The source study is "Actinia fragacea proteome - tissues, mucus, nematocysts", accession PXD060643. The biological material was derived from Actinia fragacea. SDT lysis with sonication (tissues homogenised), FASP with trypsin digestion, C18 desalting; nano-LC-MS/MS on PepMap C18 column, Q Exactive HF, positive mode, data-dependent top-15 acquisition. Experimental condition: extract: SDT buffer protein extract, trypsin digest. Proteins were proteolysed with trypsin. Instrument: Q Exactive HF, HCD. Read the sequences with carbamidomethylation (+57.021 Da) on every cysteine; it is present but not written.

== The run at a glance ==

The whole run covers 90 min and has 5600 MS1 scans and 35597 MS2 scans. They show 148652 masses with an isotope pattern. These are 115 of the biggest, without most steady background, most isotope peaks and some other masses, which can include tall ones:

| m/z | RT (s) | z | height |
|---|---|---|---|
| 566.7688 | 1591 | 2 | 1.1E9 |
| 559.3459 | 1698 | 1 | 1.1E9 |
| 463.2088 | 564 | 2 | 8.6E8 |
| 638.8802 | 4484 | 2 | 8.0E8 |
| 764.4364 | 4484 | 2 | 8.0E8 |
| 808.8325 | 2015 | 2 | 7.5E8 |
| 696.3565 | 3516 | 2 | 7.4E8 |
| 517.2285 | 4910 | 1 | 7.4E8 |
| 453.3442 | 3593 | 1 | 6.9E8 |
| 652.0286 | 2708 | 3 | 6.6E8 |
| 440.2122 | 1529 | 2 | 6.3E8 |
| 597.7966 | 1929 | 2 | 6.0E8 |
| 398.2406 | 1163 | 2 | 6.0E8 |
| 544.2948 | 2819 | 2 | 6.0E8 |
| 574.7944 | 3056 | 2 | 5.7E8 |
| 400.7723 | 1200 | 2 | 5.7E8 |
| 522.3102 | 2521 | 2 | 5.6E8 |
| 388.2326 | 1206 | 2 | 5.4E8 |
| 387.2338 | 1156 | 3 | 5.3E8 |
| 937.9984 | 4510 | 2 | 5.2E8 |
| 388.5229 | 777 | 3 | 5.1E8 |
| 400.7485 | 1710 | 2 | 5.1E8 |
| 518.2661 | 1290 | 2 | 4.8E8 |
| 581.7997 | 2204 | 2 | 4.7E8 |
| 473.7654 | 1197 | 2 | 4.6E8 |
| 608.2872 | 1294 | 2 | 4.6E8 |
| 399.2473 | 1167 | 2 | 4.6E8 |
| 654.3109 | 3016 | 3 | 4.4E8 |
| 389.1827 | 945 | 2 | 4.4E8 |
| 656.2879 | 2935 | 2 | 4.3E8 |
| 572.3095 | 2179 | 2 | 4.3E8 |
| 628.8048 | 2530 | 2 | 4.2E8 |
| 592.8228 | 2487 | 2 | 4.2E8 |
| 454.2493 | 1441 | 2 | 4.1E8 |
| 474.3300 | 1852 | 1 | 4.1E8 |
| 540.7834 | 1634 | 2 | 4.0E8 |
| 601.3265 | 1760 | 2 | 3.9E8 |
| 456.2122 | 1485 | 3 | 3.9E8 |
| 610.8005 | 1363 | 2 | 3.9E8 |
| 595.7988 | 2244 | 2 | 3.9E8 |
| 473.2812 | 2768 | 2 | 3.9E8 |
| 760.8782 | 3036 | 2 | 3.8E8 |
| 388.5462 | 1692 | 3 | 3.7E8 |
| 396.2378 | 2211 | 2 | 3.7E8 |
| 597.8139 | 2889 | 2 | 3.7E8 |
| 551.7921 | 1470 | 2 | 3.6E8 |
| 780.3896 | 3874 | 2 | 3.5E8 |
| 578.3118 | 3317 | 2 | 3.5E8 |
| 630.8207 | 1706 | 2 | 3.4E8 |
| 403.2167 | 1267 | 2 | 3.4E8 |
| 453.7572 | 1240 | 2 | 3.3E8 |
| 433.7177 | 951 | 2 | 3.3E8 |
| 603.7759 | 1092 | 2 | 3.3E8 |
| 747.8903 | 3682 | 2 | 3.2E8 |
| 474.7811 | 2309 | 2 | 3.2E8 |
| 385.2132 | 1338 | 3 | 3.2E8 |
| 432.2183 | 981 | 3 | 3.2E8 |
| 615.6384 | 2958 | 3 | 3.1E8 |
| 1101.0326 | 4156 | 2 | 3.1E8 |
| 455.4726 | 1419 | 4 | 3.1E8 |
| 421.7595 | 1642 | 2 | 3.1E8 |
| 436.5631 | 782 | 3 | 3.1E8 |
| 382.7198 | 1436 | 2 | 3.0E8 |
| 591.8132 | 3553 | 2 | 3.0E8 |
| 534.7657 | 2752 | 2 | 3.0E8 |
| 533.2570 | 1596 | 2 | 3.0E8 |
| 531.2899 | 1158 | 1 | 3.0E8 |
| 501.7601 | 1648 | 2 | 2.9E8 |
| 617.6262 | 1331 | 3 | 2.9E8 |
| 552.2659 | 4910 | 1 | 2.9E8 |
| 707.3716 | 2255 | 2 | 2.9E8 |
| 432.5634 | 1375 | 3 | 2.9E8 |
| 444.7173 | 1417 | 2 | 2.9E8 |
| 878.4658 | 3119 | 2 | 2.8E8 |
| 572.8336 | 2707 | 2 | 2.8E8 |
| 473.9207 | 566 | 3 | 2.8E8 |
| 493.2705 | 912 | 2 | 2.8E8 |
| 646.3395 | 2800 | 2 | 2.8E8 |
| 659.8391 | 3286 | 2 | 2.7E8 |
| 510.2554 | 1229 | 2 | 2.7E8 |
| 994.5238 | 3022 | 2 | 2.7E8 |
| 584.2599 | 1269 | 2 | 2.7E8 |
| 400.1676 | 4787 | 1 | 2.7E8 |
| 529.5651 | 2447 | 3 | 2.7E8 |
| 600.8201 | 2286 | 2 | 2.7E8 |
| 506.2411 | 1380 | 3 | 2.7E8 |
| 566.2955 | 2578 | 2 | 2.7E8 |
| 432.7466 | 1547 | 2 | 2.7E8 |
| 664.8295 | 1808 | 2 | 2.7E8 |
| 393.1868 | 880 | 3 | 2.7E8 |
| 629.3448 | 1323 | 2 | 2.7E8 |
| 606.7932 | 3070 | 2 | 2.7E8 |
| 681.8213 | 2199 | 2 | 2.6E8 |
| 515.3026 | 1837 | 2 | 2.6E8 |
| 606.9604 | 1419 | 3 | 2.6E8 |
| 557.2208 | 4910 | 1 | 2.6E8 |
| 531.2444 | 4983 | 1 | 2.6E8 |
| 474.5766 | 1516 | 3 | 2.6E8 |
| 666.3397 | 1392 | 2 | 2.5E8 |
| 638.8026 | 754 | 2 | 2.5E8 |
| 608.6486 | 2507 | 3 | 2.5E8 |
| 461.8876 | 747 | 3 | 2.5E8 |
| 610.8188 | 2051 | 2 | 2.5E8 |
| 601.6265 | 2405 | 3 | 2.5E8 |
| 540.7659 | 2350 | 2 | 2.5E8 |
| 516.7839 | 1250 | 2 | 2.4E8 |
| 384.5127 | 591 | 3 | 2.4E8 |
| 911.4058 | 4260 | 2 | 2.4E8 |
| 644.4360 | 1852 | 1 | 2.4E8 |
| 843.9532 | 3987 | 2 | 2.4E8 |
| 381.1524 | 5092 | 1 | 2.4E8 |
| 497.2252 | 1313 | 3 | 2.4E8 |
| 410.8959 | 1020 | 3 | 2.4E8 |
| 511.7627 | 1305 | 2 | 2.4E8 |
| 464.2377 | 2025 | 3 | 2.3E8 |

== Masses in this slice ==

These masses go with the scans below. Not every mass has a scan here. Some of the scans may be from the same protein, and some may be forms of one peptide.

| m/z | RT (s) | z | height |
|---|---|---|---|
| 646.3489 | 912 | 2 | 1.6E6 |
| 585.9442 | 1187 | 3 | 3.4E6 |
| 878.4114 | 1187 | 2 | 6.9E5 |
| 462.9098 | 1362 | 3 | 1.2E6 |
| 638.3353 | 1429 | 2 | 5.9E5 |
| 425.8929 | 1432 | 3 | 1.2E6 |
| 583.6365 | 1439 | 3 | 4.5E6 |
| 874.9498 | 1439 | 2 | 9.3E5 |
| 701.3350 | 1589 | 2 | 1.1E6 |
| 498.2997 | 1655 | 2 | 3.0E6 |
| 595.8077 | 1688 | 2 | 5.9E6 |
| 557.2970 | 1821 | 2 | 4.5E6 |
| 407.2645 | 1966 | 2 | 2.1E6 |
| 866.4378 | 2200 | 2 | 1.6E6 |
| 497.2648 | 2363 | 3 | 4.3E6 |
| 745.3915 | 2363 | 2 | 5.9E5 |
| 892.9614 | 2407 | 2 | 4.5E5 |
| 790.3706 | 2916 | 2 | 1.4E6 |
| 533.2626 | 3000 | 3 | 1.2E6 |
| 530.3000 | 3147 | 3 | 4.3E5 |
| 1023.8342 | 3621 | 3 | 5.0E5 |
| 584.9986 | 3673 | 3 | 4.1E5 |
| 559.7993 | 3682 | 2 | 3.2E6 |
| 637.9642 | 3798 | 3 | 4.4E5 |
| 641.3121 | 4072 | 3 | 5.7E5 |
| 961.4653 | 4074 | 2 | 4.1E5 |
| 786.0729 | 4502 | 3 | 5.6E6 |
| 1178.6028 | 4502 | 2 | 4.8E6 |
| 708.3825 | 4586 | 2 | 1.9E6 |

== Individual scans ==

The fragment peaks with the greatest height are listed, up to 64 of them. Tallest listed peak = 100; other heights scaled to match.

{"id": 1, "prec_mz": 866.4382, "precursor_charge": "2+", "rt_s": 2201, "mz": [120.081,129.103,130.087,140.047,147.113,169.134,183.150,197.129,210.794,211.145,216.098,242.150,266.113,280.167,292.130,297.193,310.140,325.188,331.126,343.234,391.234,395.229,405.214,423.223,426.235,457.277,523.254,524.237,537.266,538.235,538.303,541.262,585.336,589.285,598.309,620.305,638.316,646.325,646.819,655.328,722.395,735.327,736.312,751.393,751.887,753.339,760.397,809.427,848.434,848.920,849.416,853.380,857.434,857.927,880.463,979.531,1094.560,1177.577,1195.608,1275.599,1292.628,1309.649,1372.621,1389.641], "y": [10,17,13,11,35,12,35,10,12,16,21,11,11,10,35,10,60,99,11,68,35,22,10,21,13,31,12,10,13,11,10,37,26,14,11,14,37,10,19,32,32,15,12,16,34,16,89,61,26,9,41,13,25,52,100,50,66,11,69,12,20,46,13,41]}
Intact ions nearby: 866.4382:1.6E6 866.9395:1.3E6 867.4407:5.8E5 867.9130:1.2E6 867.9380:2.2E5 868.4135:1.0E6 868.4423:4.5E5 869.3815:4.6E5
Interpreted peaks: 147.113 y1 +K, 343.234 y3 +PV, 457.277 y4 +N, 585.336 y5 +Q, 722.395 y6 +H, 809.427 y7 +S, 880.463 y8 +A, 979.531 y9 +V, 1094.560 y10 +D, 1195.608 y11 +T, 598.309 y11(2+), 1309.649 y12 +N, 655.328 y12(2+), 760.397 y14(2+) +PL, 310.140 b3 +(pyro)-QTP, 423.223 b4 +L, 537.266 b5 +N, 638.316 b6 +T, 753.339 b7 +D, 1275.599 b12, 1389.641 b13 +N, 129.103 y1-H2O, 130.087 y1-NH3, 1292.628 y12-NH3, 646.325 y12-H2O(2+), 646.819 y12-NH3(2+), 751.393 y14-H2O(2+), 751.887 y14-NH3(2+), 292.130 b3-H2O, 405.214 b4-H2O, 620.305 b6-H2O, 735.327 b7-H2O, 736.312 b7-NH3, 1372.621 b13-NH3, 395.229 a4, 857.434 precursor-H2O(2+), 857.927 precursor-NH3(2+), 169.134 internal PV-CO, 183.150 internal PL-CO, 197.129 internal PV, 211.145 internal PL, 216.098 internal NT, 325.188 internal PLN, 331.126 internal NTD, 426.235 internal TPLN, 541.262 internal PLNTD
Leading candidate: (pyro)-QTPLNTDVASHQNPVK
P(correct): 99%

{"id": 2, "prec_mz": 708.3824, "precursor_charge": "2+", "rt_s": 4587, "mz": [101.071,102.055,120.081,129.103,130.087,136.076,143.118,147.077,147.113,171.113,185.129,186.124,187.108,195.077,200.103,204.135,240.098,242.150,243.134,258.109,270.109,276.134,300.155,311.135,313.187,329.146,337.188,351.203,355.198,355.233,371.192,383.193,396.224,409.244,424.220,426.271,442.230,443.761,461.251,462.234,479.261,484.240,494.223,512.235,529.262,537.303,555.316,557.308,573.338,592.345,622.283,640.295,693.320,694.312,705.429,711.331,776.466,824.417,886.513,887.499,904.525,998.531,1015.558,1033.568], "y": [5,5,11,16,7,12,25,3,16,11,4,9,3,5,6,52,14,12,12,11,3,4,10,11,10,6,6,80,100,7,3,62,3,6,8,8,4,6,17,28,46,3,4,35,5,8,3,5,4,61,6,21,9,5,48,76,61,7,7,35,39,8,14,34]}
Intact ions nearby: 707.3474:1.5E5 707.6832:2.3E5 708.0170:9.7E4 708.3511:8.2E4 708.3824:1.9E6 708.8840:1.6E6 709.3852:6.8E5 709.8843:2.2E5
Interpreted peaks: 147.113 y1 +K, 204.135 y2 +G, 351.203 y3 +F, 479.261 y4 +Q, 592.345 y5 +L, 705.429 y6 +L, 776.466 y7 +A, 904.525 y8 +Q, 1033.568 y9 +E, 270.109 b3 +(pyro)-QTG, 383.193 b4 +L, 512.235 b5 +E, 640.295 b6 +Q, 711.331 b7 +A, 824.417 b8 +L, 129.103 y1-H2O, 130.087 y1-NH3, 186.124 y2-H2O, 187.108 y2-NH3, 461.251 y4-H2O, 462.234 y4-NH3, 887.499 y8-NH3, 1015.558 y9-H2O, 195.077 b2-H2O, 494.223 b5-H2O, 622.283 b6-H2O, 693.320 b7-H2O, 355.198 a4, 484.240 a5, 143.118 internal GL-CO, 171.113 internal GL, 185.129 internal AL, 200.103 internal QA, 240.098 internal EQ-H2O, 242.150 internal LQ, 243.134 internal LE, 258.109 internal EQ, 276.134 internal QF, 300.155 internal GLE, 311.135 internal EQA-H2O, 313.187 internal QAL, 329.146 internal EQA, 355.233 internal LLQ, 371.192 internal LEQ, 426.271 internal QALL, 442.230 internal LEQA, 101.071 Imm-Q, 102.055 Imm-E, 120.081 Imm-F
Leading candidate: (pyro)-QTGLEQALLQFGK
P(correct): 99%

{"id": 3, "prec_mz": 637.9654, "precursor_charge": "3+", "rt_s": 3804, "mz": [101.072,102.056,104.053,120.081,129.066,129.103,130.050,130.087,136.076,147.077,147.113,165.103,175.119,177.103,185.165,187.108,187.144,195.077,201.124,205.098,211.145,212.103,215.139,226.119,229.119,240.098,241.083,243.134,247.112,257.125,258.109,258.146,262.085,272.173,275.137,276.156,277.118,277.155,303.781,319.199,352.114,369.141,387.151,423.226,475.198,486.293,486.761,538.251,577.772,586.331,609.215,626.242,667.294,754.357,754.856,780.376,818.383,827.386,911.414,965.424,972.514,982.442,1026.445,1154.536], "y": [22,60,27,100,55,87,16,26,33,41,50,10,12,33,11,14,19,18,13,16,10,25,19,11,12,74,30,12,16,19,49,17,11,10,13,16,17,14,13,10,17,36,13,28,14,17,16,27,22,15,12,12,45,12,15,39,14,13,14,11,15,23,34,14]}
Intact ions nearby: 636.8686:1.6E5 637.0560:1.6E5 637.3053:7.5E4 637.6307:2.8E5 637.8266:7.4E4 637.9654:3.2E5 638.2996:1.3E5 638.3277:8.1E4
Interpreted peaks: 147.113 y1 +K, 276.156 y2 +E, 423.226 y3 +F, 538.251 y4 +D, 667.294 y5 +E, 780.376 y6 +L, 911.414 y7 +M, 1026.445 y8 +D, 1154.536 y9 +K, 577.772 y9(2+), 827.386 y13(2+), 258.109 b2 +EQ, 387.151 b3 +E, 129.103 y1-H2O, 130.087 y1-NH3, 258.146 y2-H2O, 754.357 y12-NH3(2+), 818.383 y13-H2O(2+), 240.098 b2-H2O, 241.083 b2-NH3, 369.141 b3-H2O, 626.242 b5-H2O, 982.442 b8-H2O, 102.056 a1, 215.139 internal EL-CO, 243.134 internal EL, 277.118 internal FE, 101.072 Imm-Q, 104.053 Imm-M, 120.081 Imm-F, 754.856 y12-NH3(2+) isotope
Leading candidate: EQEQELKDMLEDFEK with an M+1 precursor
P(correct): 99%

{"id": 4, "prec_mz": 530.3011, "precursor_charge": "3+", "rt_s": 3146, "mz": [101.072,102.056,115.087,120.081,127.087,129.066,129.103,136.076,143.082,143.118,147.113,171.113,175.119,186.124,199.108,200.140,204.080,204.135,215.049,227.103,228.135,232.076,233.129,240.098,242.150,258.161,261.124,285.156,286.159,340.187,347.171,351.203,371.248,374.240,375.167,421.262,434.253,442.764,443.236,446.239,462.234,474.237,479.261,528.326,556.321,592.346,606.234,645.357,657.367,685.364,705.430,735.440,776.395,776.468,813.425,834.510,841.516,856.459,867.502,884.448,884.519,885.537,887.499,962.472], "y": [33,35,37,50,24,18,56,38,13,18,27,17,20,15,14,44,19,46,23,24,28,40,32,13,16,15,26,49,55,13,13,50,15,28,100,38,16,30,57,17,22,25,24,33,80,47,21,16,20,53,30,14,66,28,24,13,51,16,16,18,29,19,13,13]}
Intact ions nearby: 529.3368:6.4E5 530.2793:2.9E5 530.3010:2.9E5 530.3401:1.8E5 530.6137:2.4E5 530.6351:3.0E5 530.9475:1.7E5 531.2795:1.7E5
Relative to scan 2, this peptide measures about 173.13 Da heavier. Recurring here: that scan's y1, y2, y3, y4, y5, y6 and y7. Moved by the same mass: scan 2's b3 to 443.236 (b4 here), b4 to 556.321 (b5 here), b5 to 685.364 (b6 here), b6 to 813.425 (b7 here).
Interpreted peaks: 147.113 y1 +K, 204.135 y2 +G, 351.203 y3 +F, 479.261 y4 +Q, 592.346 y5 +L, 705.430 y6 +L, 776.468 y7 +A, 443.236 b4, 556.321 b5 +L, 685.364 b6 +E, 813.425 b7 +Q, 129.103 y1-H2O, 186.124 y2-H2O, 462.234 y4-NH3, 887.499 y8-NH3, 528.326 a5, 657.367 a6, 446.239 internal LQFG, 101.072 Imm-Q, 102.056 Imm-E, 120.081 Imm-F
Leading candidate: RQTGLEQALLQFGK
P(correct): 99%

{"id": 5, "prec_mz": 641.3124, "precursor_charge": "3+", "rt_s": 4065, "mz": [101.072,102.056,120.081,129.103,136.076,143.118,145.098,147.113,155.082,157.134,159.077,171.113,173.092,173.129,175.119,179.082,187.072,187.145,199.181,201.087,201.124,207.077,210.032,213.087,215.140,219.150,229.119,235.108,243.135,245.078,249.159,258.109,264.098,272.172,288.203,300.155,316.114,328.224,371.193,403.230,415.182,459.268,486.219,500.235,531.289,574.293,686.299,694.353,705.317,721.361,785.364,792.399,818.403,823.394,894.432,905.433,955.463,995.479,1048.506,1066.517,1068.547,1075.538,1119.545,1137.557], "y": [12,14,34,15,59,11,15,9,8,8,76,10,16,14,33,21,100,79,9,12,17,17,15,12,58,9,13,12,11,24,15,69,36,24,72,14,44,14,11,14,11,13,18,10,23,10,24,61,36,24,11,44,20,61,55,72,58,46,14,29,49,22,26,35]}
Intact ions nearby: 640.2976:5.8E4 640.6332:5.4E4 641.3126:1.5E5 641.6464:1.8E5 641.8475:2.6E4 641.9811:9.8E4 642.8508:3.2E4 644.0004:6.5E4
Interpreted peaks: 175.119 y1 +R, 288.203 y2 +L, 403.230 y3 +D, 531.289 y4 +Q, 694.353 y5 +Y, 823.394 y6 +E, 894.432 y7 +A, 995.479 y8 +T, 1066.517 y9 +A, 1137.557 y10 +A, 187.072 b2 +DA, 258.109 b3 +A, 371.193 b4 +L, 486.219 b5 +D, 686.299 b7 +EA, 785.364 b8 +V, 1048.506 y9-H2O, 1119.545 y10-H2O, 159.077 a2, 143.118 internal AV-CO, 145.098 internal AT-CO, 155.082 internal AT-H2O, 171.113 internal AV, 173.092 internal AT, 201.087 internal EA, 201.124 internal LD-CO, 229.119 internal LD, 245.078 internal DE, 300.155 internal ALD, 316.114 internal DEA, 415.182 internal DEAV, 101.072 Imm-Q, 102.056 Imm-E, 136.076 Imm-Y
Leading candidate: DAALDEAVAATAEYQDLR
P(correct): 99%

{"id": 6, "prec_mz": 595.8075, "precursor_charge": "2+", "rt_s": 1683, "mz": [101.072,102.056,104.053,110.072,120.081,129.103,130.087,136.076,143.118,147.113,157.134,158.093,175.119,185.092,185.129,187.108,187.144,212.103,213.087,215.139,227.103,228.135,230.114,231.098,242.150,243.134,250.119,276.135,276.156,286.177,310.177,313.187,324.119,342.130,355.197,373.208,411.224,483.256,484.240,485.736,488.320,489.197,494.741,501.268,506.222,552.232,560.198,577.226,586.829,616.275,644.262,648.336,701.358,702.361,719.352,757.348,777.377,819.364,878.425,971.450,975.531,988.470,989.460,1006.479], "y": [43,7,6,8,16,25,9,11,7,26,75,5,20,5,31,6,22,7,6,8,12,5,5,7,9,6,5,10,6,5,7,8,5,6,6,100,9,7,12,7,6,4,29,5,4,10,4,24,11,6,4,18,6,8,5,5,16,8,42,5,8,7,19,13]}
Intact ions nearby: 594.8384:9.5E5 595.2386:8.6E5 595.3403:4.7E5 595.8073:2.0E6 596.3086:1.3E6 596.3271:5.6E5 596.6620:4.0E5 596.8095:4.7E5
Interpreted peaks: 147.113 y1 +K, 276.156 y2 +E, 373.208 y3 +P, 501.268 y4 +Q, 648.336 y5 +F, 777.377 y6 +E, 878.425 y7 +T, 1006.479 y8 +Q, 185.129 b2 +AL, 313.187 b3 +Q, 129.103 y1-H2O, 130.087 y1-NH3, 355.197 y3-H2O, 483.256 y4-H2O, 484.240 y4-NH3, 988.470 y8-H2O, 989.460 y8-NH3, 494.741 y8-H2O(2+), 157.134 a2, 212.103 internal QT-H2O, 213.087 internal TE-H2O, 227.103 internal PE, 230.114 internal QT, 231.098 internal TE, 242.150 internal LQ, 276.135 internal FQ, 506.222 internal QTEF, 101.072 Imm-Q, 102.056 Imm-E, 120.081 Imm-F
Leading candidate: ALQTEFQPEK
P(correct): 99%

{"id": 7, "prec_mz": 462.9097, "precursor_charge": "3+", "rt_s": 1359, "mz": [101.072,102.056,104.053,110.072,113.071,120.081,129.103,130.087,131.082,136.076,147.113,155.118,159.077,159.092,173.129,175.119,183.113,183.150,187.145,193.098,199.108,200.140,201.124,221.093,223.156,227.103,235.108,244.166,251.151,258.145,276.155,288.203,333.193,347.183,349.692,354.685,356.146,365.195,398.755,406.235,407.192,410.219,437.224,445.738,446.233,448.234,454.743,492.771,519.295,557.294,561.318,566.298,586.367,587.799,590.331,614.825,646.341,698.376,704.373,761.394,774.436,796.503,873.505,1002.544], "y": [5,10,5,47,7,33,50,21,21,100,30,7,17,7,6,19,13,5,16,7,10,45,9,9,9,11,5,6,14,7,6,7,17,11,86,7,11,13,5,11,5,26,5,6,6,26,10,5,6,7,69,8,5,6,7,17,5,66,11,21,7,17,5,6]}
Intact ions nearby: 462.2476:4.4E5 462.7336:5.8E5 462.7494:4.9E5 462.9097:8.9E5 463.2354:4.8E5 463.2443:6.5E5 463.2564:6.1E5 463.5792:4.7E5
Interpreted peaks: 147.113 y1 +K, 276.155 y2 +E, 646.341 y5 +EQL, 774.436 y6 +K, 873.505 y7 +V, 1002.544 y8 +E, 566.298 y9(2+) +E, 614.825 y10(2+) +P, 410.219 y10(3+), 159.077 b2 +AS, 129.103 y1-H2O, 130.087 y1-NH3, 258.145 y2-H2O, 492.771 y8-H2O(2+), 557.294 y9-H2O(2+), 131.082 a2, 101.072 Imm-Q, 102.056 Imm-E
Leading candidate: ASPEEVKEQLEK
P(correct): 99%
Likely interfering peptide: NLHLCIR, charge 2, m/z 463.26; its peaks: 175.119 y1, 288.203 y2, 365.195 b3, 448.234 y3, 561.318 y4, 698.376 y5

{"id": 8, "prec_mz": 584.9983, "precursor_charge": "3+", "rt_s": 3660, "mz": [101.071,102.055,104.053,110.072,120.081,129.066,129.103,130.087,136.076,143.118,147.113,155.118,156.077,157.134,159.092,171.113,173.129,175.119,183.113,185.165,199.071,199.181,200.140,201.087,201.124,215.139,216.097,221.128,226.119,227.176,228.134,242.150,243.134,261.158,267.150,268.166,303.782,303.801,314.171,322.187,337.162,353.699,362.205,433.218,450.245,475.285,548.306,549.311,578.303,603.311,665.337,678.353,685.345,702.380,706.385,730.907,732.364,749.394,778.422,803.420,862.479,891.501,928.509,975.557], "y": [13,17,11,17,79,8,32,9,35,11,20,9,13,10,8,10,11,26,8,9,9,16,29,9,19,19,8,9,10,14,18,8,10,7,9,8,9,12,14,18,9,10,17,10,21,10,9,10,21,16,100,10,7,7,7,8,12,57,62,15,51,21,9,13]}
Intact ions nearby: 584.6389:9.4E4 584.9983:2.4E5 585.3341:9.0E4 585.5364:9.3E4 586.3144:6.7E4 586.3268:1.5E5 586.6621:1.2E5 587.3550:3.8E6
Interpreted peaks: 175.119 y1 +R, 322.187 y2 +F, 578.303 y4 +QQ, 665.337 y5 +S, 778.422 y6 +L, 891.501 y7 +L, 337.162 b3 +QAH, 450.245 b4 +L, 549.311 b5 +V, 678.353 b6 +E, 749.394 b7 +A, 862.479 b8 +L, 975.557 b9 +L, 433.218 b4-NH3, 732.364 b7-NH3, 101.071 a1, 173.129 internal LS-CO, 183.113 internal LS-H2O, 199.181 internal LL-CO, 201.087 internal EA, 201.124 internal LS, 216.097 internal SQ, 227.176 internal LL, 314.171 internal EAL, 102.055 Imm-E, 110.072 Imm-H, 120.081 Imm-F
Leading candidate: QAHLVEALLLSQQFR
P(correct): 99%

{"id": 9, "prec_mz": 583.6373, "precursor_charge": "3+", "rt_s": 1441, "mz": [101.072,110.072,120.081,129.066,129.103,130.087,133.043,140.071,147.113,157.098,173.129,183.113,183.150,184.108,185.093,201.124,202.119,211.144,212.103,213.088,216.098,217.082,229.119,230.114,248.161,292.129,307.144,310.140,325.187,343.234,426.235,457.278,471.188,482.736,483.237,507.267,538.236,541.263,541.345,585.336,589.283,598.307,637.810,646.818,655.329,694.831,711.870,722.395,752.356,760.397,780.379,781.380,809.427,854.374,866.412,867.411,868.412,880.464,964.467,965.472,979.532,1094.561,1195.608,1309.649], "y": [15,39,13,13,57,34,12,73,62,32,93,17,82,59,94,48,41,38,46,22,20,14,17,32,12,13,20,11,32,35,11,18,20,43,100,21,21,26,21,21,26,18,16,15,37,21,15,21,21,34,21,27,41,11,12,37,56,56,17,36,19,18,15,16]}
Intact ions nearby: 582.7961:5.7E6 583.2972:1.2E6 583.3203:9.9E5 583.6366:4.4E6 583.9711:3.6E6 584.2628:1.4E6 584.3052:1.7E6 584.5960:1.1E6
Compared with scan 1, the neutral mass is about 17.03 Da heavier. The peaks in common include scan 1's y7, y8, y9, y10, y11, y11(2+), y12 and y14(2+).
Interpreted peaks: 147.113 y1 +K, 343.234 y3 +PV, 457.278 y4 +N, 585.336 y5 +Q, 722.395 y6 +H, 809.427 y7 +S, 880.464 y8 +A, 979.532 y9 +V, 1094.561 y10 +D, 1195.608 y11 +T, 598.307 y11(2+), 1309.649 y12 +N, 711.870 y13(2+) +L, 760.397 y14(2+) +P, 507.267 y14(3+), 230.114 b2 +QT, 646.818 b12(2+), 752.356 b14(2+) +NP, 129.103 y1-H2O, 130.087 y1-NH3, 212.103 b2-H2O, 213.088 b2-NH3, 310.140 b3-NH3, 637.810 b12-H2O(2+), 694.831 b13-H2O(2+), 101.072 a1, 202.119 a2, 325.187 internal PLN, 426.235 internal TPLN, 541.263 internal PLNTD, 110.072 Imm-H
Leading candidate: QTPLNTDVASHQNPVK
P(correct): 99%

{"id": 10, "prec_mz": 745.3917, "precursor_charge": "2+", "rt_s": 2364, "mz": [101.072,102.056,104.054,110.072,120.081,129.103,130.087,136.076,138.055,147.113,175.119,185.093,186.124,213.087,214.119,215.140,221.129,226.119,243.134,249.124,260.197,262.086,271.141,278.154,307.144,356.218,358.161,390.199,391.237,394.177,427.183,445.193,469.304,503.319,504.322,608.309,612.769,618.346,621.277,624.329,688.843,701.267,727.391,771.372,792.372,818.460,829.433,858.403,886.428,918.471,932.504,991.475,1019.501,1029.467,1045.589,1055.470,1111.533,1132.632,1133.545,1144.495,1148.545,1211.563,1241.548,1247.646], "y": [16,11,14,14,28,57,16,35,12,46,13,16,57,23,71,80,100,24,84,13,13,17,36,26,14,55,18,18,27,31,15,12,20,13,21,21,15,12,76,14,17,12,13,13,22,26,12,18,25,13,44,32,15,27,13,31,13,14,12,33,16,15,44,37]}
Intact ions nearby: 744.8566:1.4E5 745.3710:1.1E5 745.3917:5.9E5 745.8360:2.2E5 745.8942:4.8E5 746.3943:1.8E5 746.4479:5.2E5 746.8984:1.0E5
Interpreted peaks: 147.113 y1 +K, 260.197 y2 +L, 503.319 y4 +DK, 618.346 y5 +D, 818.460 y7 +SL, 932.504 y8 +N, 1045.589 y9 +L, 1132.632 y10 +S, 1247.646 y11 +D, 624.329 y11(2+), 688.843 y12(2+) +E, 243.134 b2 +LE, 358.161 b3 +D, 445.193 b4 +S, 129.103 y1-H2O, 130.087 y1-NH3, 427.183 b4-H2O, 215.140 a2, 102.056 Imm-E
Leading candidate: LEDSLNSLDDKLK
P(correct): 99%

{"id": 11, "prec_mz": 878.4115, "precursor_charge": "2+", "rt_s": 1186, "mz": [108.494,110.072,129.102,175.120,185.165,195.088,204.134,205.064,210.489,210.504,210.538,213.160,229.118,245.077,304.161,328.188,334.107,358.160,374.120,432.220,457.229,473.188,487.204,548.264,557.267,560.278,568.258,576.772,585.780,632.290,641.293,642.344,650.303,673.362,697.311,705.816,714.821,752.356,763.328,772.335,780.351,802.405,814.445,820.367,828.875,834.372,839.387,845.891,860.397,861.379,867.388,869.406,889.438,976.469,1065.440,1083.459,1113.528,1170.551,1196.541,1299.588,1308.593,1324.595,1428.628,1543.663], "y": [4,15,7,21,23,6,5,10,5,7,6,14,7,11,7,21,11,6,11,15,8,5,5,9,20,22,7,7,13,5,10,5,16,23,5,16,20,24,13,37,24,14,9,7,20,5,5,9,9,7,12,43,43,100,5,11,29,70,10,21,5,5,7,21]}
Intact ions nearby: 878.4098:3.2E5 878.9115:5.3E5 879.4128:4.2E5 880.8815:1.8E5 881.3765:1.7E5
Interpreted peaks: 175.120 y1 +R, 304.161 y2 +E, 432.220 y3 +Q, 560.278 y4 +Q, 673.362 y5 +L, 802.405 y6 +E, 889.438 y7 +S, 976.469 y8 +S, 1113.528 y9 +H, 557.267 y9(2+), 1170.551 y10 +G, 585.780 y10(2+), 1299.588 y11 +E, 650.303 y11(2+), 1428.628 y12 +E, 714.821 y12(2+), 1543.663 y13 +D, 772.335 y13(2+), 828.875 y14(2+) +L, 213.160 b2 +VL, 328.188 b3 +D, 457.229 b4 +E, 780.351 b7 +EGH, 867.388 b8 +S, 1083.459 b10 +SE, 1196.541 b11 +L, 1324.595 b12 +Q, 548.264 y9-H2O(2+), 576.772 y10-H2O(2+), 641.293 y11-H2O(2+), 705.816 y12-H2O(2+), 763.328 y13-H2O(2+), 820.367 y14-NH3(2+), 568.258 b5-H2O, 1065.440 b10-H2O, 185.165 a2, 752.356 a7, 839.387 a8, 869.406 precursor-H2O(2+), 195.088 internal GH, 229.118 internal LD, 245.077 internal DE, 358.160 internal LDE, 374.120 internal DEE, 487.204 internal LDEE, 110.072 Imm-H
Leading candidate: VLDEEGHSSELQQER
P(correct): 99%

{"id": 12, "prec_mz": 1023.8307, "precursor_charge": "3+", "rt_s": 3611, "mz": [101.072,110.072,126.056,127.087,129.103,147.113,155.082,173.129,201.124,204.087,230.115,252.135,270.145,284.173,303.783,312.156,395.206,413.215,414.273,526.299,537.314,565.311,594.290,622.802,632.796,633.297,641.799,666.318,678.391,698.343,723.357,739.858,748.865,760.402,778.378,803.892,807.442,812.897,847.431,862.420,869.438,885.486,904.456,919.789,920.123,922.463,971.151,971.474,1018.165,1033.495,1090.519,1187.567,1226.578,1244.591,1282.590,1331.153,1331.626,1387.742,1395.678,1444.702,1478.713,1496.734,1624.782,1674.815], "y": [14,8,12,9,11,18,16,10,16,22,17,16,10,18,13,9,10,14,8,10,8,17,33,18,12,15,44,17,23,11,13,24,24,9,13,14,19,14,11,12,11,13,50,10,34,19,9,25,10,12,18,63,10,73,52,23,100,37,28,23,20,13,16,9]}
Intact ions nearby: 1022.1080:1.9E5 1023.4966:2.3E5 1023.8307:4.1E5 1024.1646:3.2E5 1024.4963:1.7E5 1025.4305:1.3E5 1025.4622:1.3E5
Interpreted peaks: 147.113 y1 +K, 284.173 y2 +H, 413.215 y3 +E, 526.299 y4 +I, 760.402 y6 +SF, 847.431 y7 +S, 904.456 y8 +G, 1033.495 y9 +E, 1090.519 y10 +G, 1187.567 y11 +P, 594.290 y11(2+), 1244.591 y12 +G, 622.802 y12(2+), 1331.626 y13 +S, 666.318 y13(2+), 1444.702 y14 +L, 201.124 b2 +SL, 565.311 b5 +INH, 678.391 b6 +I, 807.442 b7 +E, 922.463 b8 +D, 1282.590 b12, 641.799 b12(2+), 1395.678 b13 +L, 698.343 b13(2+), 1496.734 b14 +T, 748.865 b14(2+), 1624.782 b15 +Q, 812.897 b15(2+), 869.438 b16(2+) +L, 129.103 y1-H2O, 395.206 y3-H2O, 1226.578 y12-H2O, 778.378 y15-NH3(2+), 632.796 b12-H2O(2+), 1478.713 b14-H2O, 739.858 b14-H2O(2+), 803.892 b15-H2O(2+), 173.129 a2, 537.314 a5, 127.087 internal GP-CO, 155.082 internal GP, 230.115 internal TQ, 101.072 Imm-Q, 110.072 Imm-H, 633.297 b12-H2O(2+) isotope
Leading candidate: SLINHIEDTGSDLTQLSGPGEGSSFIEHK with an M+1 precursor
P(correct): 90%

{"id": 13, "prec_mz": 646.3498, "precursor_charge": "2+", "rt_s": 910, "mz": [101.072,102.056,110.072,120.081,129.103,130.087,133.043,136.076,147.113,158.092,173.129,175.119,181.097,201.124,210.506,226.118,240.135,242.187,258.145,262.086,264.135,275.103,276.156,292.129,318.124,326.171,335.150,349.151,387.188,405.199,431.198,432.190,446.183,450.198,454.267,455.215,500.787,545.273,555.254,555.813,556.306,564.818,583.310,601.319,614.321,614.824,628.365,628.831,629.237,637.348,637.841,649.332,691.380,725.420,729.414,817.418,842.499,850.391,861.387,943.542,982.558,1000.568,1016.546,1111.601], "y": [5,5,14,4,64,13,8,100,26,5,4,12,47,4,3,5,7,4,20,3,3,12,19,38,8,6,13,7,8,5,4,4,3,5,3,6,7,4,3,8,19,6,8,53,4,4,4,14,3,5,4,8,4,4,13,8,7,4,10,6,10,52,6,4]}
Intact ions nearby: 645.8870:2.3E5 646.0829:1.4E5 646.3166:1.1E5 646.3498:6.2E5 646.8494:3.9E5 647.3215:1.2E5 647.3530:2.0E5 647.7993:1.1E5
Interpreted peaks: 147.113 y1 +K, 276.156 y2 +E, 405.199 y3 +E, 601.319 y5 +PV, 729.414 y6 +K, 842.499 y7 +L, 943.542 y8 +T, 1000.568 y9 +G, 500.787 y9(2+), 564.818 y10(2+) +Q, 292.129 b2 +YQ, 349.151 b3 +G, 450.198 b4 +T, 691.380 b6 +LK, 1016.546 b9 +PVE, 129.103 y1-H2O, 130.087 y1-NH3, 258.145 y2-H2O, 387.188 y3-H2O, 583.310 y5-H2O, 982.558 y9-H2O, 1111.601 y10-NH3, 555.813 y10-H2O(2+), 556.306 y10-NH3(2+), 275.103 b2-NH3, 432.190 b4-H2O, 545.273 b5-H2O, 264.135 a2, 637.348 precursor-H2O(2+), 637.841 precursor-NH3(2+), 242.187 internal LK, 326.171 internal PVE, 454.267 internal KPVE, 455.215 internal PVEE, 101.072 Imm-Q, 102.056 Imm-E, 136.076 Imm-Y
Leading candidate: YQGTLKPVEEK
P(correct): 99%

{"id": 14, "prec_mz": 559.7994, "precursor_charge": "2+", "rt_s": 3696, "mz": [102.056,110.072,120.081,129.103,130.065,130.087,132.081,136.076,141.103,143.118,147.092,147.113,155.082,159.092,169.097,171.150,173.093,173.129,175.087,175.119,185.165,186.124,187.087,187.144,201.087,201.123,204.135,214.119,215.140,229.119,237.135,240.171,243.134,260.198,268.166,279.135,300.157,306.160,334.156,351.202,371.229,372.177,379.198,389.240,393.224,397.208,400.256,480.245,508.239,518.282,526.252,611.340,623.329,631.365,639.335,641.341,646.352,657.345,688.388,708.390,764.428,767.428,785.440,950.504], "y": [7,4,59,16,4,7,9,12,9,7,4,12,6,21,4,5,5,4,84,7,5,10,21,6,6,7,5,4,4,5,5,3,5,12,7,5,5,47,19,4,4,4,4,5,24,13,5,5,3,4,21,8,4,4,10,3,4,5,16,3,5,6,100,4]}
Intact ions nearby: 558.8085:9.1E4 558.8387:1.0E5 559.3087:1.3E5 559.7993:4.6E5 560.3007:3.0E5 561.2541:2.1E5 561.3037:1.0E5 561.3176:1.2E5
Interpreted peaks: 147.113 y1 +K, 260.198 y2 +L, 389.240 y3 +E, 518.282 y4 +E, 631.365 y5 +L, 688.388 y6 +G, 785.440 y7 +P, 393.224 y7(2+), 334.156 b2 +FW, 129.103 y1-H2O, 130.087 y1-NH3, 371.229 y3-H2O, 767.428 y7-H2O, 306.160 a2, 155.082 internal PG, 215.140 internal LE-CO, 243.134 internal LE, 268.166 internal PGL, 300.157 internal GLE, 372.177 internal LEE, 397.208 internal PGLE, 526.252 internal PGLEE, 639.335 internal PGLEEL, 102.056 Imm-E, 120.081 Imm-F, 159.092 Imm-W
Leading candidate: FWPGLEELK
P(correct): 99%

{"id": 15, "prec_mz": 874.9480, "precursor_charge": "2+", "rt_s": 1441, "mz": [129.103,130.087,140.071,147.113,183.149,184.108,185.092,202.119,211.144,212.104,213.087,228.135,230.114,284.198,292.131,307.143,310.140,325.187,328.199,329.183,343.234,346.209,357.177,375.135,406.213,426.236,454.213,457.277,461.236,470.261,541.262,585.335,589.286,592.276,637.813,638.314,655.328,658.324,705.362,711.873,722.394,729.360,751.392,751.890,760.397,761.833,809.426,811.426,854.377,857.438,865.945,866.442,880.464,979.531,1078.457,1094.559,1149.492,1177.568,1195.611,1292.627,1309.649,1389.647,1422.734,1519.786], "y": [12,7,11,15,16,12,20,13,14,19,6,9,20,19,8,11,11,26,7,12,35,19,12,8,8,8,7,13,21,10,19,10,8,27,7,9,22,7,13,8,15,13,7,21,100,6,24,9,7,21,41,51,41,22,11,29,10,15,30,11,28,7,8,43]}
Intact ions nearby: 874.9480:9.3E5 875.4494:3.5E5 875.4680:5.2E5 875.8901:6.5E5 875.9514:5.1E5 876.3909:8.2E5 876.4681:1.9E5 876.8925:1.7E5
The same neutral mass as scan 9, in a different charge state and at about the same time. Recurring here: that scan's y7, y8, y9, y10, y11, y12, y13(2+) and y14(2+).
Interpreted peaks: 147.113 y1 +K, 343.234 y3 +PV, 457.277 y4 +N, 585.335 y5 +Q, 722.394 y6 +H, 809.426 y7 +S, 880.464 y8 +A, 979.531 y9 +V, 1094.559 y10 +D, 1195.611 y11 +T, 1309.649 y12 +N, 655.328 y12(2+), 1422.734 y13 +L, 711.873 y13(2+), 1519.786 y14 +P, 760.397 y14(2+), 230.114 b2 +QT, 1292.627 b12, 129.103 y1-H2O, 130.087 y1-NH3, 705.362 y6-NH3, 751.392 y14-H2O(2+), 751.890 y14-NH3(2+), 212.104 b2-H2O, 213.087 b2-NH3, 310.140 b3-NH3, 638.314 b6-NH3, 637.813 b12-H2O(2+), 1389.647 b13-NH3, 202.119 a2, 865.945 precursor-H2O(2+), 866.442 precursor-NH3(2+), 183.149 internal PL-CO, 211.144 internal PL, 228.135 internal LN, 325.187 internal PLN, 329.183 internal LNT, 426.236 internal TPLN, 541.262 internal PLNTD
Leading candidate: QTPLNTDVASHQNPVK
P(correct): 99%

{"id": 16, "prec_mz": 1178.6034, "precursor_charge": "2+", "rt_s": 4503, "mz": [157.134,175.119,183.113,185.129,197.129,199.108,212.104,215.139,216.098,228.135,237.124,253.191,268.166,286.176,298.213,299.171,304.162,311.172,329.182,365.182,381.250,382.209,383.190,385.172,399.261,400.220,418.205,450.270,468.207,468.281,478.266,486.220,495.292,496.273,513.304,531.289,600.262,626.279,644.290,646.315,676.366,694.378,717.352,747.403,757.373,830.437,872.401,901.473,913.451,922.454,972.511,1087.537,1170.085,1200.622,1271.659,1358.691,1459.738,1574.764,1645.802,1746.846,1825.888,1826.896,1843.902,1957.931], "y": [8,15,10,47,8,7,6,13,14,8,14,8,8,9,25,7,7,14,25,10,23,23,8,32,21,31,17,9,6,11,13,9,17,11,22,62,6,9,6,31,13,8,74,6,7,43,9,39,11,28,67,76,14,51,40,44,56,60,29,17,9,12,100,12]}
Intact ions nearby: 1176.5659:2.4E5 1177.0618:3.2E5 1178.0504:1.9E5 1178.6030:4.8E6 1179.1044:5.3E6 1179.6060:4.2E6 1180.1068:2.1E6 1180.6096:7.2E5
Interpreted peaks: 175.119 y1 +R, 304.162 y2 +E, 418.205 y3 +N, 531.289 y4 +L, 646.315 y5 +D, 717.352 y6 +A, 830.437 y7 +I, 901.473 y8 +A, 972.511 y9 +A, 1087.537 y10 +D, 1200.622 y11 +I, 1271.659 y12 +A, 1358.691 y13 +S, 1459.738 y14 +T, 1574.764 y15 +D, 1645.802 y16 +A, 1746.846 y17 +T, 1843.902 y18 +P, 922.454 y18(2+), 1957.931 y19 +N, 185.129 b2 +LA, 298.213 b3 +I, 399.261 b4 +T, 513.304 b5 +N, 913.451 y18-H2O(2+), 381.250 b4-H2O, 495.292 b5-H2O, 496.273 b5-NH3, 694.378 b7-NH3, 157.134 a2, 1170.085 precursor-NH3(2+), 197.129 internal IT-H2O, 199.108 internal PT, 212.104 internal NP, 215.139 internal IT, 216.098 internal TN, 228.135 internal LN, 268.166 internal AIT-H2O, 286.176 internal AIT, 311.172 internal ITN-H2O, 329.182 internal ITN, 385.172 internal PTAD, 400.220 internal AITN, 486.220 internal PTADT
Leading candidate: LAITNPTADTSAIDAAIADLNER
P(correct): 99%

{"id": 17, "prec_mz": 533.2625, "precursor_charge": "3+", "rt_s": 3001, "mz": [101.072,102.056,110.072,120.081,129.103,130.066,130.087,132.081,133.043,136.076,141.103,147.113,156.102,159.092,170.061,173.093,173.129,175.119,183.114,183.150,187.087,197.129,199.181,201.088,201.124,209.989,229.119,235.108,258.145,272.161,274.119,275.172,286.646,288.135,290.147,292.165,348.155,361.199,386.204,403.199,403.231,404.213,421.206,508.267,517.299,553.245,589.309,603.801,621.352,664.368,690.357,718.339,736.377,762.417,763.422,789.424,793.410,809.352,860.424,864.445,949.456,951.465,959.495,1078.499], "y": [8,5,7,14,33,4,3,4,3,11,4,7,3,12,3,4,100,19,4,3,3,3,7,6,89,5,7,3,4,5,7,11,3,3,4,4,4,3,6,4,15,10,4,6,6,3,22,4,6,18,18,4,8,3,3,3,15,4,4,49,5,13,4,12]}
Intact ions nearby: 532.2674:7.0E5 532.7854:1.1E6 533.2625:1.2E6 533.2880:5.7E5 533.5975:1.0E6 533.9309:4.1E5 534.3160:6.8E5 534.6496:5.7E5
Interpreted peaks: 175.119 y1 +R, 290.147 y2 +D, 403.231 y3 +L, 589.309 y4 +W, 690.357 y5 +T, 789.424 y6 +V, 949.456 y7 +C, 1078.499 y8 +E, 603.801 y9(2+) +K, 229.119 b2 +DI, 809.352 b6, 386.204 y3-NH3, 286.646 y4-NH3(2+), 201.124 a2, 403.199 internal YKE-H2O, 421.206 internal YKE, 102.056 Imm-E, 133.043 Imm-C(cam), 136.076 Imm-Y, 159.092 Imm-W
Leading candidate: DIYKECVTWLDR
P(correct): 99%

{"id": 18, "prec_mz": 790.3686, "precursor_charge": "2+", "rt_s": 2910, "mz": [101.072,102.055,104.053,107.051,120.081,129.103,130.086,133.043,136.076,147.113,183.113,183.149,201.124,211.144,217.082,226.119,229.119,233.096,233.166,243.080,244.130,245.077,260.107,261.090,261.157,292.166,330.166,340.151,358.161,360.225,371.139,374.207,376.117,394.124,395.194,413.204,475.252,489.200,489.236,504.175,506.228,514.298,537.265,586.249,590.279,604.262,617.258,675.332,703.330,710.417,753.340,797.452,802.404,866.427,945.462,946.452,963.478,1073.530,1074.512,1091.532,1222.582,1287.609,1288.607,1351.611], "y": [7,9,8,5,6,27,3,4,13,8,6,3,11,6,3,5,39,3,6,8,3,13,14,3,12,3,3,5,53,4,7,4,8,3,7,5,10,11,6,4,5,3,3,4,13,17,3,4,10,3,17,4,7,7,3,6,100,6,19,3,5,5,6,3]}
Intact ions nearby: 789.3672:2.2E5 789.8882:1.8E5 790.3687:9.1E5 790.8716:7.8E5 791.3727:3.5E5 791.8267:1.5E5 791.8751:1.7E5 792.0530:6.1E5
Interpreted peaks: 147.113 y1 +K, 261.157 y2 +N, 360.225 y3 +V, 475.252 y4 +D, 590.279 y5 +D, 753.340 y6 +Y, 866.427 y7 +L, 963.478 y8 +P, 1091.532 y9 +Q, 1222.582 y10 +M, 1351.611 y11 +E, 229.119 b2 +LD, 358.161 b3 +E, 489.200 b4 +M, 617.258 b5 +Q, 129.103 y1-H2O, 130.086 y1-NH3, 244.130 y2-NH3, 945.462 y8-H2O, 946.452 y8-NH3, 1073.530 y9-H2O, 1074.512 y9-NH3, 537.265 y9-H2O(2+), 340.151 b3-H2O, 201.124 a2, 330.166 a3, 183.149 internal PL-CO, 211.144 internal PL, 217.082 internal DE-CO, 226.119 internal QP, 233.096 internal EM-CO, 243.080 internal EM-H2O, 245.077 internal DE, 260.107 internal MQ, 261.090 internal EM, 374.207 internal PLY, 376.117 internal DEM, 394.124 internal YDD, 489.236 internal PLYD, 504.175 internal DEMQ, 604.262 internal PLYDD, 703.330 internal PLYDDV, 101.072 Imm-Q, 102.055 Imm-E, 104.053 Imm-M, 136.076 Imm-Y
Leading candidate: LDEMQPLYDDVNK
P(correct): 99%

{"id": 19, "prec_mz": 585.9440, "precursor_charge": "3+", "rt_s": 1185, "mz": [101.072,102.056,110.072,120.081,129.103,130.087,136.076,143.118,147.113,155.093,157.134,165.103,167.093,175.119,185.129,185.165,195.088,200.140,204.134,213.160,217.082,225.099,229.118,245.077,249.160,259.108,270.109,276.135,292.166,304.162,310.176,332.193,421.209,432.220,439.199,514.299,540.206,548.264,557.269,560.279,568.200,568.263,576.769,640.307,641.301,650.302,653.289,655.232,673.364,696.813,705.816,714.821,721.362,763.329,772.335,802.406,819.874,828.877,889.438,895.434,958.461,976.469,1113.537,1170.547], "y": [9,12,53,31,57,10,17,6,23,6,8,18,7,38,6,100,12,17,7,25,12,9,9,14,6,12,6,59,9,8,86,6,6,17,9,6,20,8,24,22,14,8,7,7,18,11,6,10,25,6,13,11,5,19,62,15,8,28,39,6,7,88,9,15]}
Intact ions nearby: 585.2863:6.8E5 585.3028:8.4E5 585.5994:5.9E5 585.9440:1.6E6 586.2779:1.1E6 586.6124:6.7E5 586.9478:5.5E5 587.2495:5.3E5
Same neutral mass as scan 11, at another charge and at about the same time. Recurring here: scan 11's y8, y9, y9(2+), y10, y11(2+), y12(2+), y13(2+) and y14(2+).
Interpreted peaks: 175.119 y1 +R, 304.162 y2 +E, 432.220 y3 +Q, 560.279 y4 +Q, 673.364 y5 +L, 802.406 y6 +E, 889.438 y7 +S, 976.469 y8 +S, 1113.537 y9 +H, 557.269 y9(2+), 1170.547 y10 +G, 650.302 y11(2+) +E, 714.821 y12(2+) +E, 772.335 y13(2+) +D, 828.877 y14(2+) +L, 213.160 b2 +VL, 958.461 y8-H2O, 548.264 y9-H2O(2+), 576.769 y10-H2O(2+), 641.301 y11-H2O(2+), 705.816 y12-H2O(2+), 763.329 y13-H2O(2+), 819.874 y14-H2O(2+), 310.176 b3-H2O, 568.263 b5-H2O, 185.165 a2, 167.093 internal GH-CO, 195.088 internal GH, 217.082 internal SE, 225.099 internal HS, 229.118 internal LD, 245.077 internal DE, 101.072 Imm-Q, 102.056 Imm-E, 110.072 Imm-H
Leading candidate: VLDEEGHSSELQQER
P(correct): 99%

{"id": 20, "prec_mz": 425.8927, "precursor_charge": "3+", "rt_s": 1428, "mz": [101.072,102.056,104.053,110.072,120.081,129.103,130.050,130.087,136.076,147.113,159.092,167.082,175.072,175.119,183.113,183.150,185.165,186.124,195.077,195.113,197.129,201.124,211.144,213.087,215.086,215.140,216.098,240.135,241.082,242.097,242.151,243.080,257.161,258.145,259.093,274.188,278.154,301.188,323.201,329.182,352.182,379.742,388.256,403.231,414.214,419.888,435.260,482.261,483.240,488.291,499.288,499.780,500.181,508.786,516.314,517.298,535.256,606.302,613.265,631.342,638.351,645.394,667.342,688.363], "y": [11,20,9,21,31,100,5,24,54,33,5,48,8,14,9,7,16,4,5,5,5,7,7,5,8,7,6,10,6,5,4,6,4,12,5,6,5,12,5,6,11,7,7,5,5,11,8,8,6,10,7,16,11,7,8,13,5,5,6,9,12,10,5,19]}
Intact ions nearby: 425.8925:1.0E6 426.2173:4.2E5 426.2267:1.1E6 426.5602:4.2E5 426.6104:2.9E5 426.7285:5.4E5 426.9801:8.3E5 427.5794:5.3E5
Interpreted peaks: 147.113 y1 +K, 388.256 y3 +LQ, 517.298 y4 +E, 645.394 y5 +K, 323.201 y5(2+), 379.742 y6(2+) +L, 508.786 y8(2+) +EE, 129.103 y1-H2O, 130.087 y1-NH3, 257.161 y2-H2O, 258.145 y2-NH3, 499.288 y4-H2O, 435.260 y7-H2O(2+), 499.780 y8-H2O(2+), 242.097 b2-H2O, 243.080 b2-NH3, 500.181 b4-H2O, 613.265 b5-H2O, 101.072 a1, 419.888 precursor-H2O(3+), 102.056 Imm-E, 104.053 Imm-M
Leading candidate: QMEELKELQK
P(correct): 99%

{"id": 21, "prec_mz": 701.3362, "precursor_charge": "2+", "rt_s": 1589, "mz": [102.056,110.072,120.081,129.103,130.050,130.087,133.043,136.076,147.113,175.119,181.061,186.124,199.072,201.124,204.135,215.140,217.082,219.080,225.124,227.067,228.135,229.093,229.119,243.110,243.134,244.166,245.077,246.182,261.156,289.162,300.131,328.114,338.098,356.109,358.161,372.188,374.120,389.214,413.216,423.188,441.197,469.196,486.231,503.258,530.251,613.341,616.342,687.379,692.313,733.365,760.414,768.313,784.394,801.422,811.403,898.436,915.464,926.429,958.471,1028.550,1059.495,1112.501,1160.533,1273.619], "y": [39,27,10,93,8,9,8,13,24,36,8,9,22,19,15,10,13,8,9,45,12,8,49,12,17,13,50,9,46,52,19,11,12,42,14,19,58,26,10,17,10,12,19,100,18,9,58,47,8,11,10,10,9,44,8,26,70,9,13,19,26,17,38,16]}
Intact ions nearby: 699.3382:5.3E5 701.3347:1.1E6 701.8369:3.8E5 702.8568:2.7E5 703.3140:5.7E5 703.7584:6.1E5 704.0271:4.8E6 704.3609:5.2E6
Interpreted peaks: 147.113 y1 +K, 204.135 y2 +G, 261.156 y3 +G, 389.214 y4 +Q, 503.258 y5 +N, 616.342 y6 +I, 687.379 y7 +A, 801.422 y8 +N, 915.464 y9 +N, 1028.550 y10 +L, 245.077 b2 +ED, 374.120 b3 +E, 129.103 y1-H2O, 130.087 y1-NH3, 186.124 y2-H2O, 372.188 y4-NH3, 486.231 y5-NH3, 784.394 y8-NH3, 898.436 y9-NH3, 227.067 b2-H2O, 356.109 b3-H2O, 469.196 b4-H2O, 768.313 b7-H2O, 102.056 a1, 217.082 a2, 215.140 internal EL-CO, 225.124 internal EL-H2O, 228.135 internal LN, 229.093 internal NN, 243.110 internal NQ, 243.134 internal EL, 300.131 internal NNA, 358.161 internal DEL, 413.216 internal LNNA
Leading candidate: EDELNNAINQGGK
P(correct): 99%

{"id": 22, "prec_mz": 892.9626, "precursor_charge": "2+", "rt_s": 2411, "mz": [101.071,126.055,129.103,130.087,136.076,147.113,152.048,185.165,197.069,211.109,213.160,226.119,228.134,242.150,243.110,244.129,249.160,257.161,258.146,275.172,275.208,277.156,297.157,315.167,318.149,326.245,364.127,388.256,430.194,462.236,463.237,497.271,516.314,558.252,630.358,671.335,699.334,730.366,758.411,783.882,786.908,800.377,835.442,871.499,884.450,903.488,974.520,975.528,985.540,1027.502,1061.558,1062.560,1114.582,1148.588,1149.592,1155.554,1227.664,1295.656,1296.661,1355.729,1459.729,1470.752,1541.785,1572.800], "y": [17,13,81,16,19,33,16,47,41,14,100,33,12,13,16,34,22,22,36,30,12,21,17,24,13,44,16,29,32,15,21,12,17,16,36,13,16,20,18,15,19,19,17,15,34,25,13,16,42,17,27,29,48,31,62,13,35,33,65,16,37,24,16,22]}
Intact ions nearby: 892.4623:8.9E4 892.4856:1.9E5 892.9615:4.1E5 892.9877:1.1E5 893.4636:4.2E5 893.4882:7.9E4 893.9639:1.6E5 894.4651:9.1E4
Interpreted peaks: 147.113 y1 +K, 275.172 y2 +Q, 388.256 y3 +L, 516.314 y4 +Q, 630.358 y5 +N, 758.411 y6 +Q, 871.499 y7 +L, 985.540 y8 +N, 1114.582 y9 +E, 1227.664 y10 +L, 1355.729 y11 +Q, 1470.752 y12 +D, 1541.785 y13 +A, 835.442 y14(2+) +K, 244.129 b2 +DK, 315.167 b3 +A, 430.194 b4 +D, 558.252 b5 +Q, 671.335 b6 +L, 800.377 b7 +E, 1027.502 b9 +NL, 1155.554 b10 +Q, 699.334 b12(2+) +NQ, 129.103 y1-H2O, 130.087 y1-NH3, 257.161 y2-H2O, 258.146 y2-NH3, 226.119 b2-H2O, 297.157 b3-H2O, 884.450 precursor-NH3(2+), 228.134 internal NL, 242.150 internal QL, 243.110 internal QN, 101.071 Imm-Q
Leading candidate: DKADQLENLQNQLQK
P(correct): 99%
Likely interfering peptide: IVLYFSSASGNQEIKK, charge 2, m/z 892.48; its peaks: 213.160 b2, 275.208 y2, 326.245 b3, 903.488 y8, 974.520 y9, 1061.558 y10, 1148.588 y11, 1295.656 y12

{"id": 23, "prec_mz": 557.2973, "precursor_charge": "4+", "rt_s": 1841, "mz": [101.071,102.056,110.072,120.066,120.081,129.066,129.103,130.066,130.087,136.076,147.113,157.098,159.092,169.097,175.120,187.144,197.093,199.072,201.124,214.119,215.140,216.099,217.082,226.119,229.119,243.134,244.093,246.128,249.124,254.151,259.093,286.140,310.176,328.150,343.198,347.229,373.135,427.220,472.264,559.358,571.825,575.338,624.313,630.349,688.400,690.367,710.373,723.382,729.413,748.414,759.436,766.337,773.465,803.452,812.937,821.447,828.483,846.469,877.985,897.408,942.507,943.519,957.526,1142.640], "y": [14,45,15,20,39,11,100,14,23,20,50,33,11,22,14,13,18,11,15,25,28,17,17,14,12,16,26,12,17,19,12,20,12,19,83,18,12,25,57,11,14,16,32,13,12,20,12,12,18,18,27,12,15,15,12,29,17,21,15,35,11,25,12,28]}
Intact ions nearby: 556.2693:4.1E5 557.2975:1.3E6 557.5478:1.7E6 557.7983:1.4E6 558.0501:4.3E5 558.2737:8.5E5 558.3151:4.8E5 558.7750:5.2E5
Interpreted peaks: 147.113 y1 +K, 347.229 y3 +TV, 575.338 y5 +LD, 690.367 y6 +D, 803.452 y7 +L, 1142.640 y10 +PNK, 571.825 y10(2+), 821.447 y14(2+), 877.985 y15(2+) +L, 942.507 y16(2+) +E, 214.119 b2 +VN, 129.103 y1-H2O, 130.087 y1-NH3, 748.414 y13-NH3(2+), 812.937 y14-NH3(2+), 197.093 b2-NH3, 373.135 internal NEE, 101.071 Imm-Q, 102.056 Imm-E
Leading candidate: VNEELEQNKPNKLDLDTVK
P(correct): 99%

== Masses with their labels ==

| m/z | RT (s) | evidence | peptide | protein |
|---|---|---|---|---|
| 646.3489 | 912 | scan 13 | YQGTLKPVEEK | Nesprin-1-like (A0A6P8J3K3) |
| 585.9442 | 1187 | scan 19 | VLDEEGHSSELQQER | Nesprin-1-like (A0A6P8J3K3) |
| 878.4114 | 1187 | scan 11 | VLDEEGHSSELQQER | Nesprin-1-like (A0A6P8J3K3) |
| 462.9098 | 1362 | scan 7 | ASPEEVKEQLEK | Nesprin-1-like (A0A6P8J3K3) |
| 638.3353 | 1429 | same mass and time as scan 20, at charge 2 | QMEELKELQK | Nesprin-1-like (A0A6P8J3K3) |
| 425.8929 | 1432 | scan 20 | QMEELKELQK | Nesprin-1-like (A0A6P8J3K3) |
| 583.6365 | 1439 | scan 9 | QTPLNTDVASHQNPVK | Nesprin-1-like (A0A6P8J3K3) |
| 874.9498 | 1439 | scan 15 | QTPLNTDVASHQNPVK | Nesprin-1-like (A0A6P8J3K3) |
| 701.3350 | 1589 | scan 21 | EDELNNAINQGGK | Nesprin-1-like (A0A6P8J3K3) |
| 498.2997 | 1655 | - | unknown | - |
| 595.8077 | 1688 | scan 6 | ALQTEFQPEK | Nesprin-1-like (A0A6P8J3K3) |
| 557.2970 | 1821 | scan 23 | VNEELEQNKPNKLDLDTVK | Nesprin-1-like (A0A6P8J3K3) |
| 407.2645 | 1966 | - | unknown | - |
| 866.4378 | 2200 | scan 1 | (pyro)-QTPLNTDVASHQNPVK | Nesprin-1-like (A0A6P8J3K3) |
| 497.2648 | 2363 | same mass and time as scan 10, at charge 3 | LEDSLNSLDDKLK | Nesprin-1-like (A0A6P8J3K3) |
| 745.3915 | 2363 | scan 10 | LEDSLNSLDDKLK | Nesprin-1-like (A0A6P8J3K3) |
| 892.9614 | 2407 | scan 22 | DKADQLENLQNQLQK | Nesprin-1-like (A0A6P8J3K3) |
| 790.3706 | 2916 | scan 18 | LDEMQPLYDDVNK | Nesprin-1-like (A0A6P8J3K3) |
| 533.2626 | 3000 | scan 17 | DIYKECVTWLDR | Nesprin-1-like (A0A6P8J3K3) |
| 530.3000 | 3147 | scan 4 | RQTGLEQALLQFGK | Nesprin-1-like (A0A6P8J3K3) |
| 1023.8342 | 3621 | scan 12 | SLINHIEDTGSDLTQLSGPGEGSSFIEHK with an M+1 precursor | Nesprin-1-like (A0A6P8J3K3) |
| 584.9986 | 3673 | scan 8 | QAHLVEALLLSQQFR | Nesprin-1-like (A0A6P8J3K3) |
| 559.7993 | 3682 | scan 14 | FWPGLEELK | Nesprin-1-like (A0A6P8J3K3) |
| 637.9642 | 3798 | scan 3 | EQEQELKDMLEDFEK with an M+1 precursor | Nesprin-1-like (A0A6P8J3K3) |
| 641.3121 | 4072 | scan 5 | DAALDEAVAATAEYQDLR | Nesprin-1-like (A0A6P8J3K3) |
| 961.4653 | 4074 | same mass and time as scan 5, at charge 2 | DAALDEAVAATAEYQDLR | Nesprin-1-like (A0A6P8J3K3) |
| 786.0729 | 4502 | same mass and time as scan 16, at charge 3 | LAITNPTADTSAIDAAIADLNER | Nesprin-1-like (A0A6P8J3K3) |
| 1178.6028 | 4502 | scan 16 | LAITNPTADTSAIDAAIADLNER | Nesprin-1-like (A0A6P8J3K3) |
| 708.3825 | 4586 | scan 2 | (pyro)-QTGLEQALLQFGK | Nesprin-1-like (A0A6P8J3K3) |

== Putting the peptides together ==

- Scans 1, 2, 3, 4, 5, 6, 7, 8, 9, 10, 11, 12, 13, 14, 15, 16, 17, 18, 19, 20, 21, 22 and 23: 20 peptides of Nesprin-1-like (LOC116308019, A0A6P8J3K3, Actinia tenebrosa). These scans cover residues 10312-10324, 10407-10419, 10532-10549, 10637-10662, 10685-10699, 10775-10793, 10806-10818, 10903-10912, 10931-10953, 10964-10977, 11116-11127, 11343-11358, 11401-11427, 11434-11448, 11461-11489, 11561-11570 and 11631-11639 of its 13081 residues.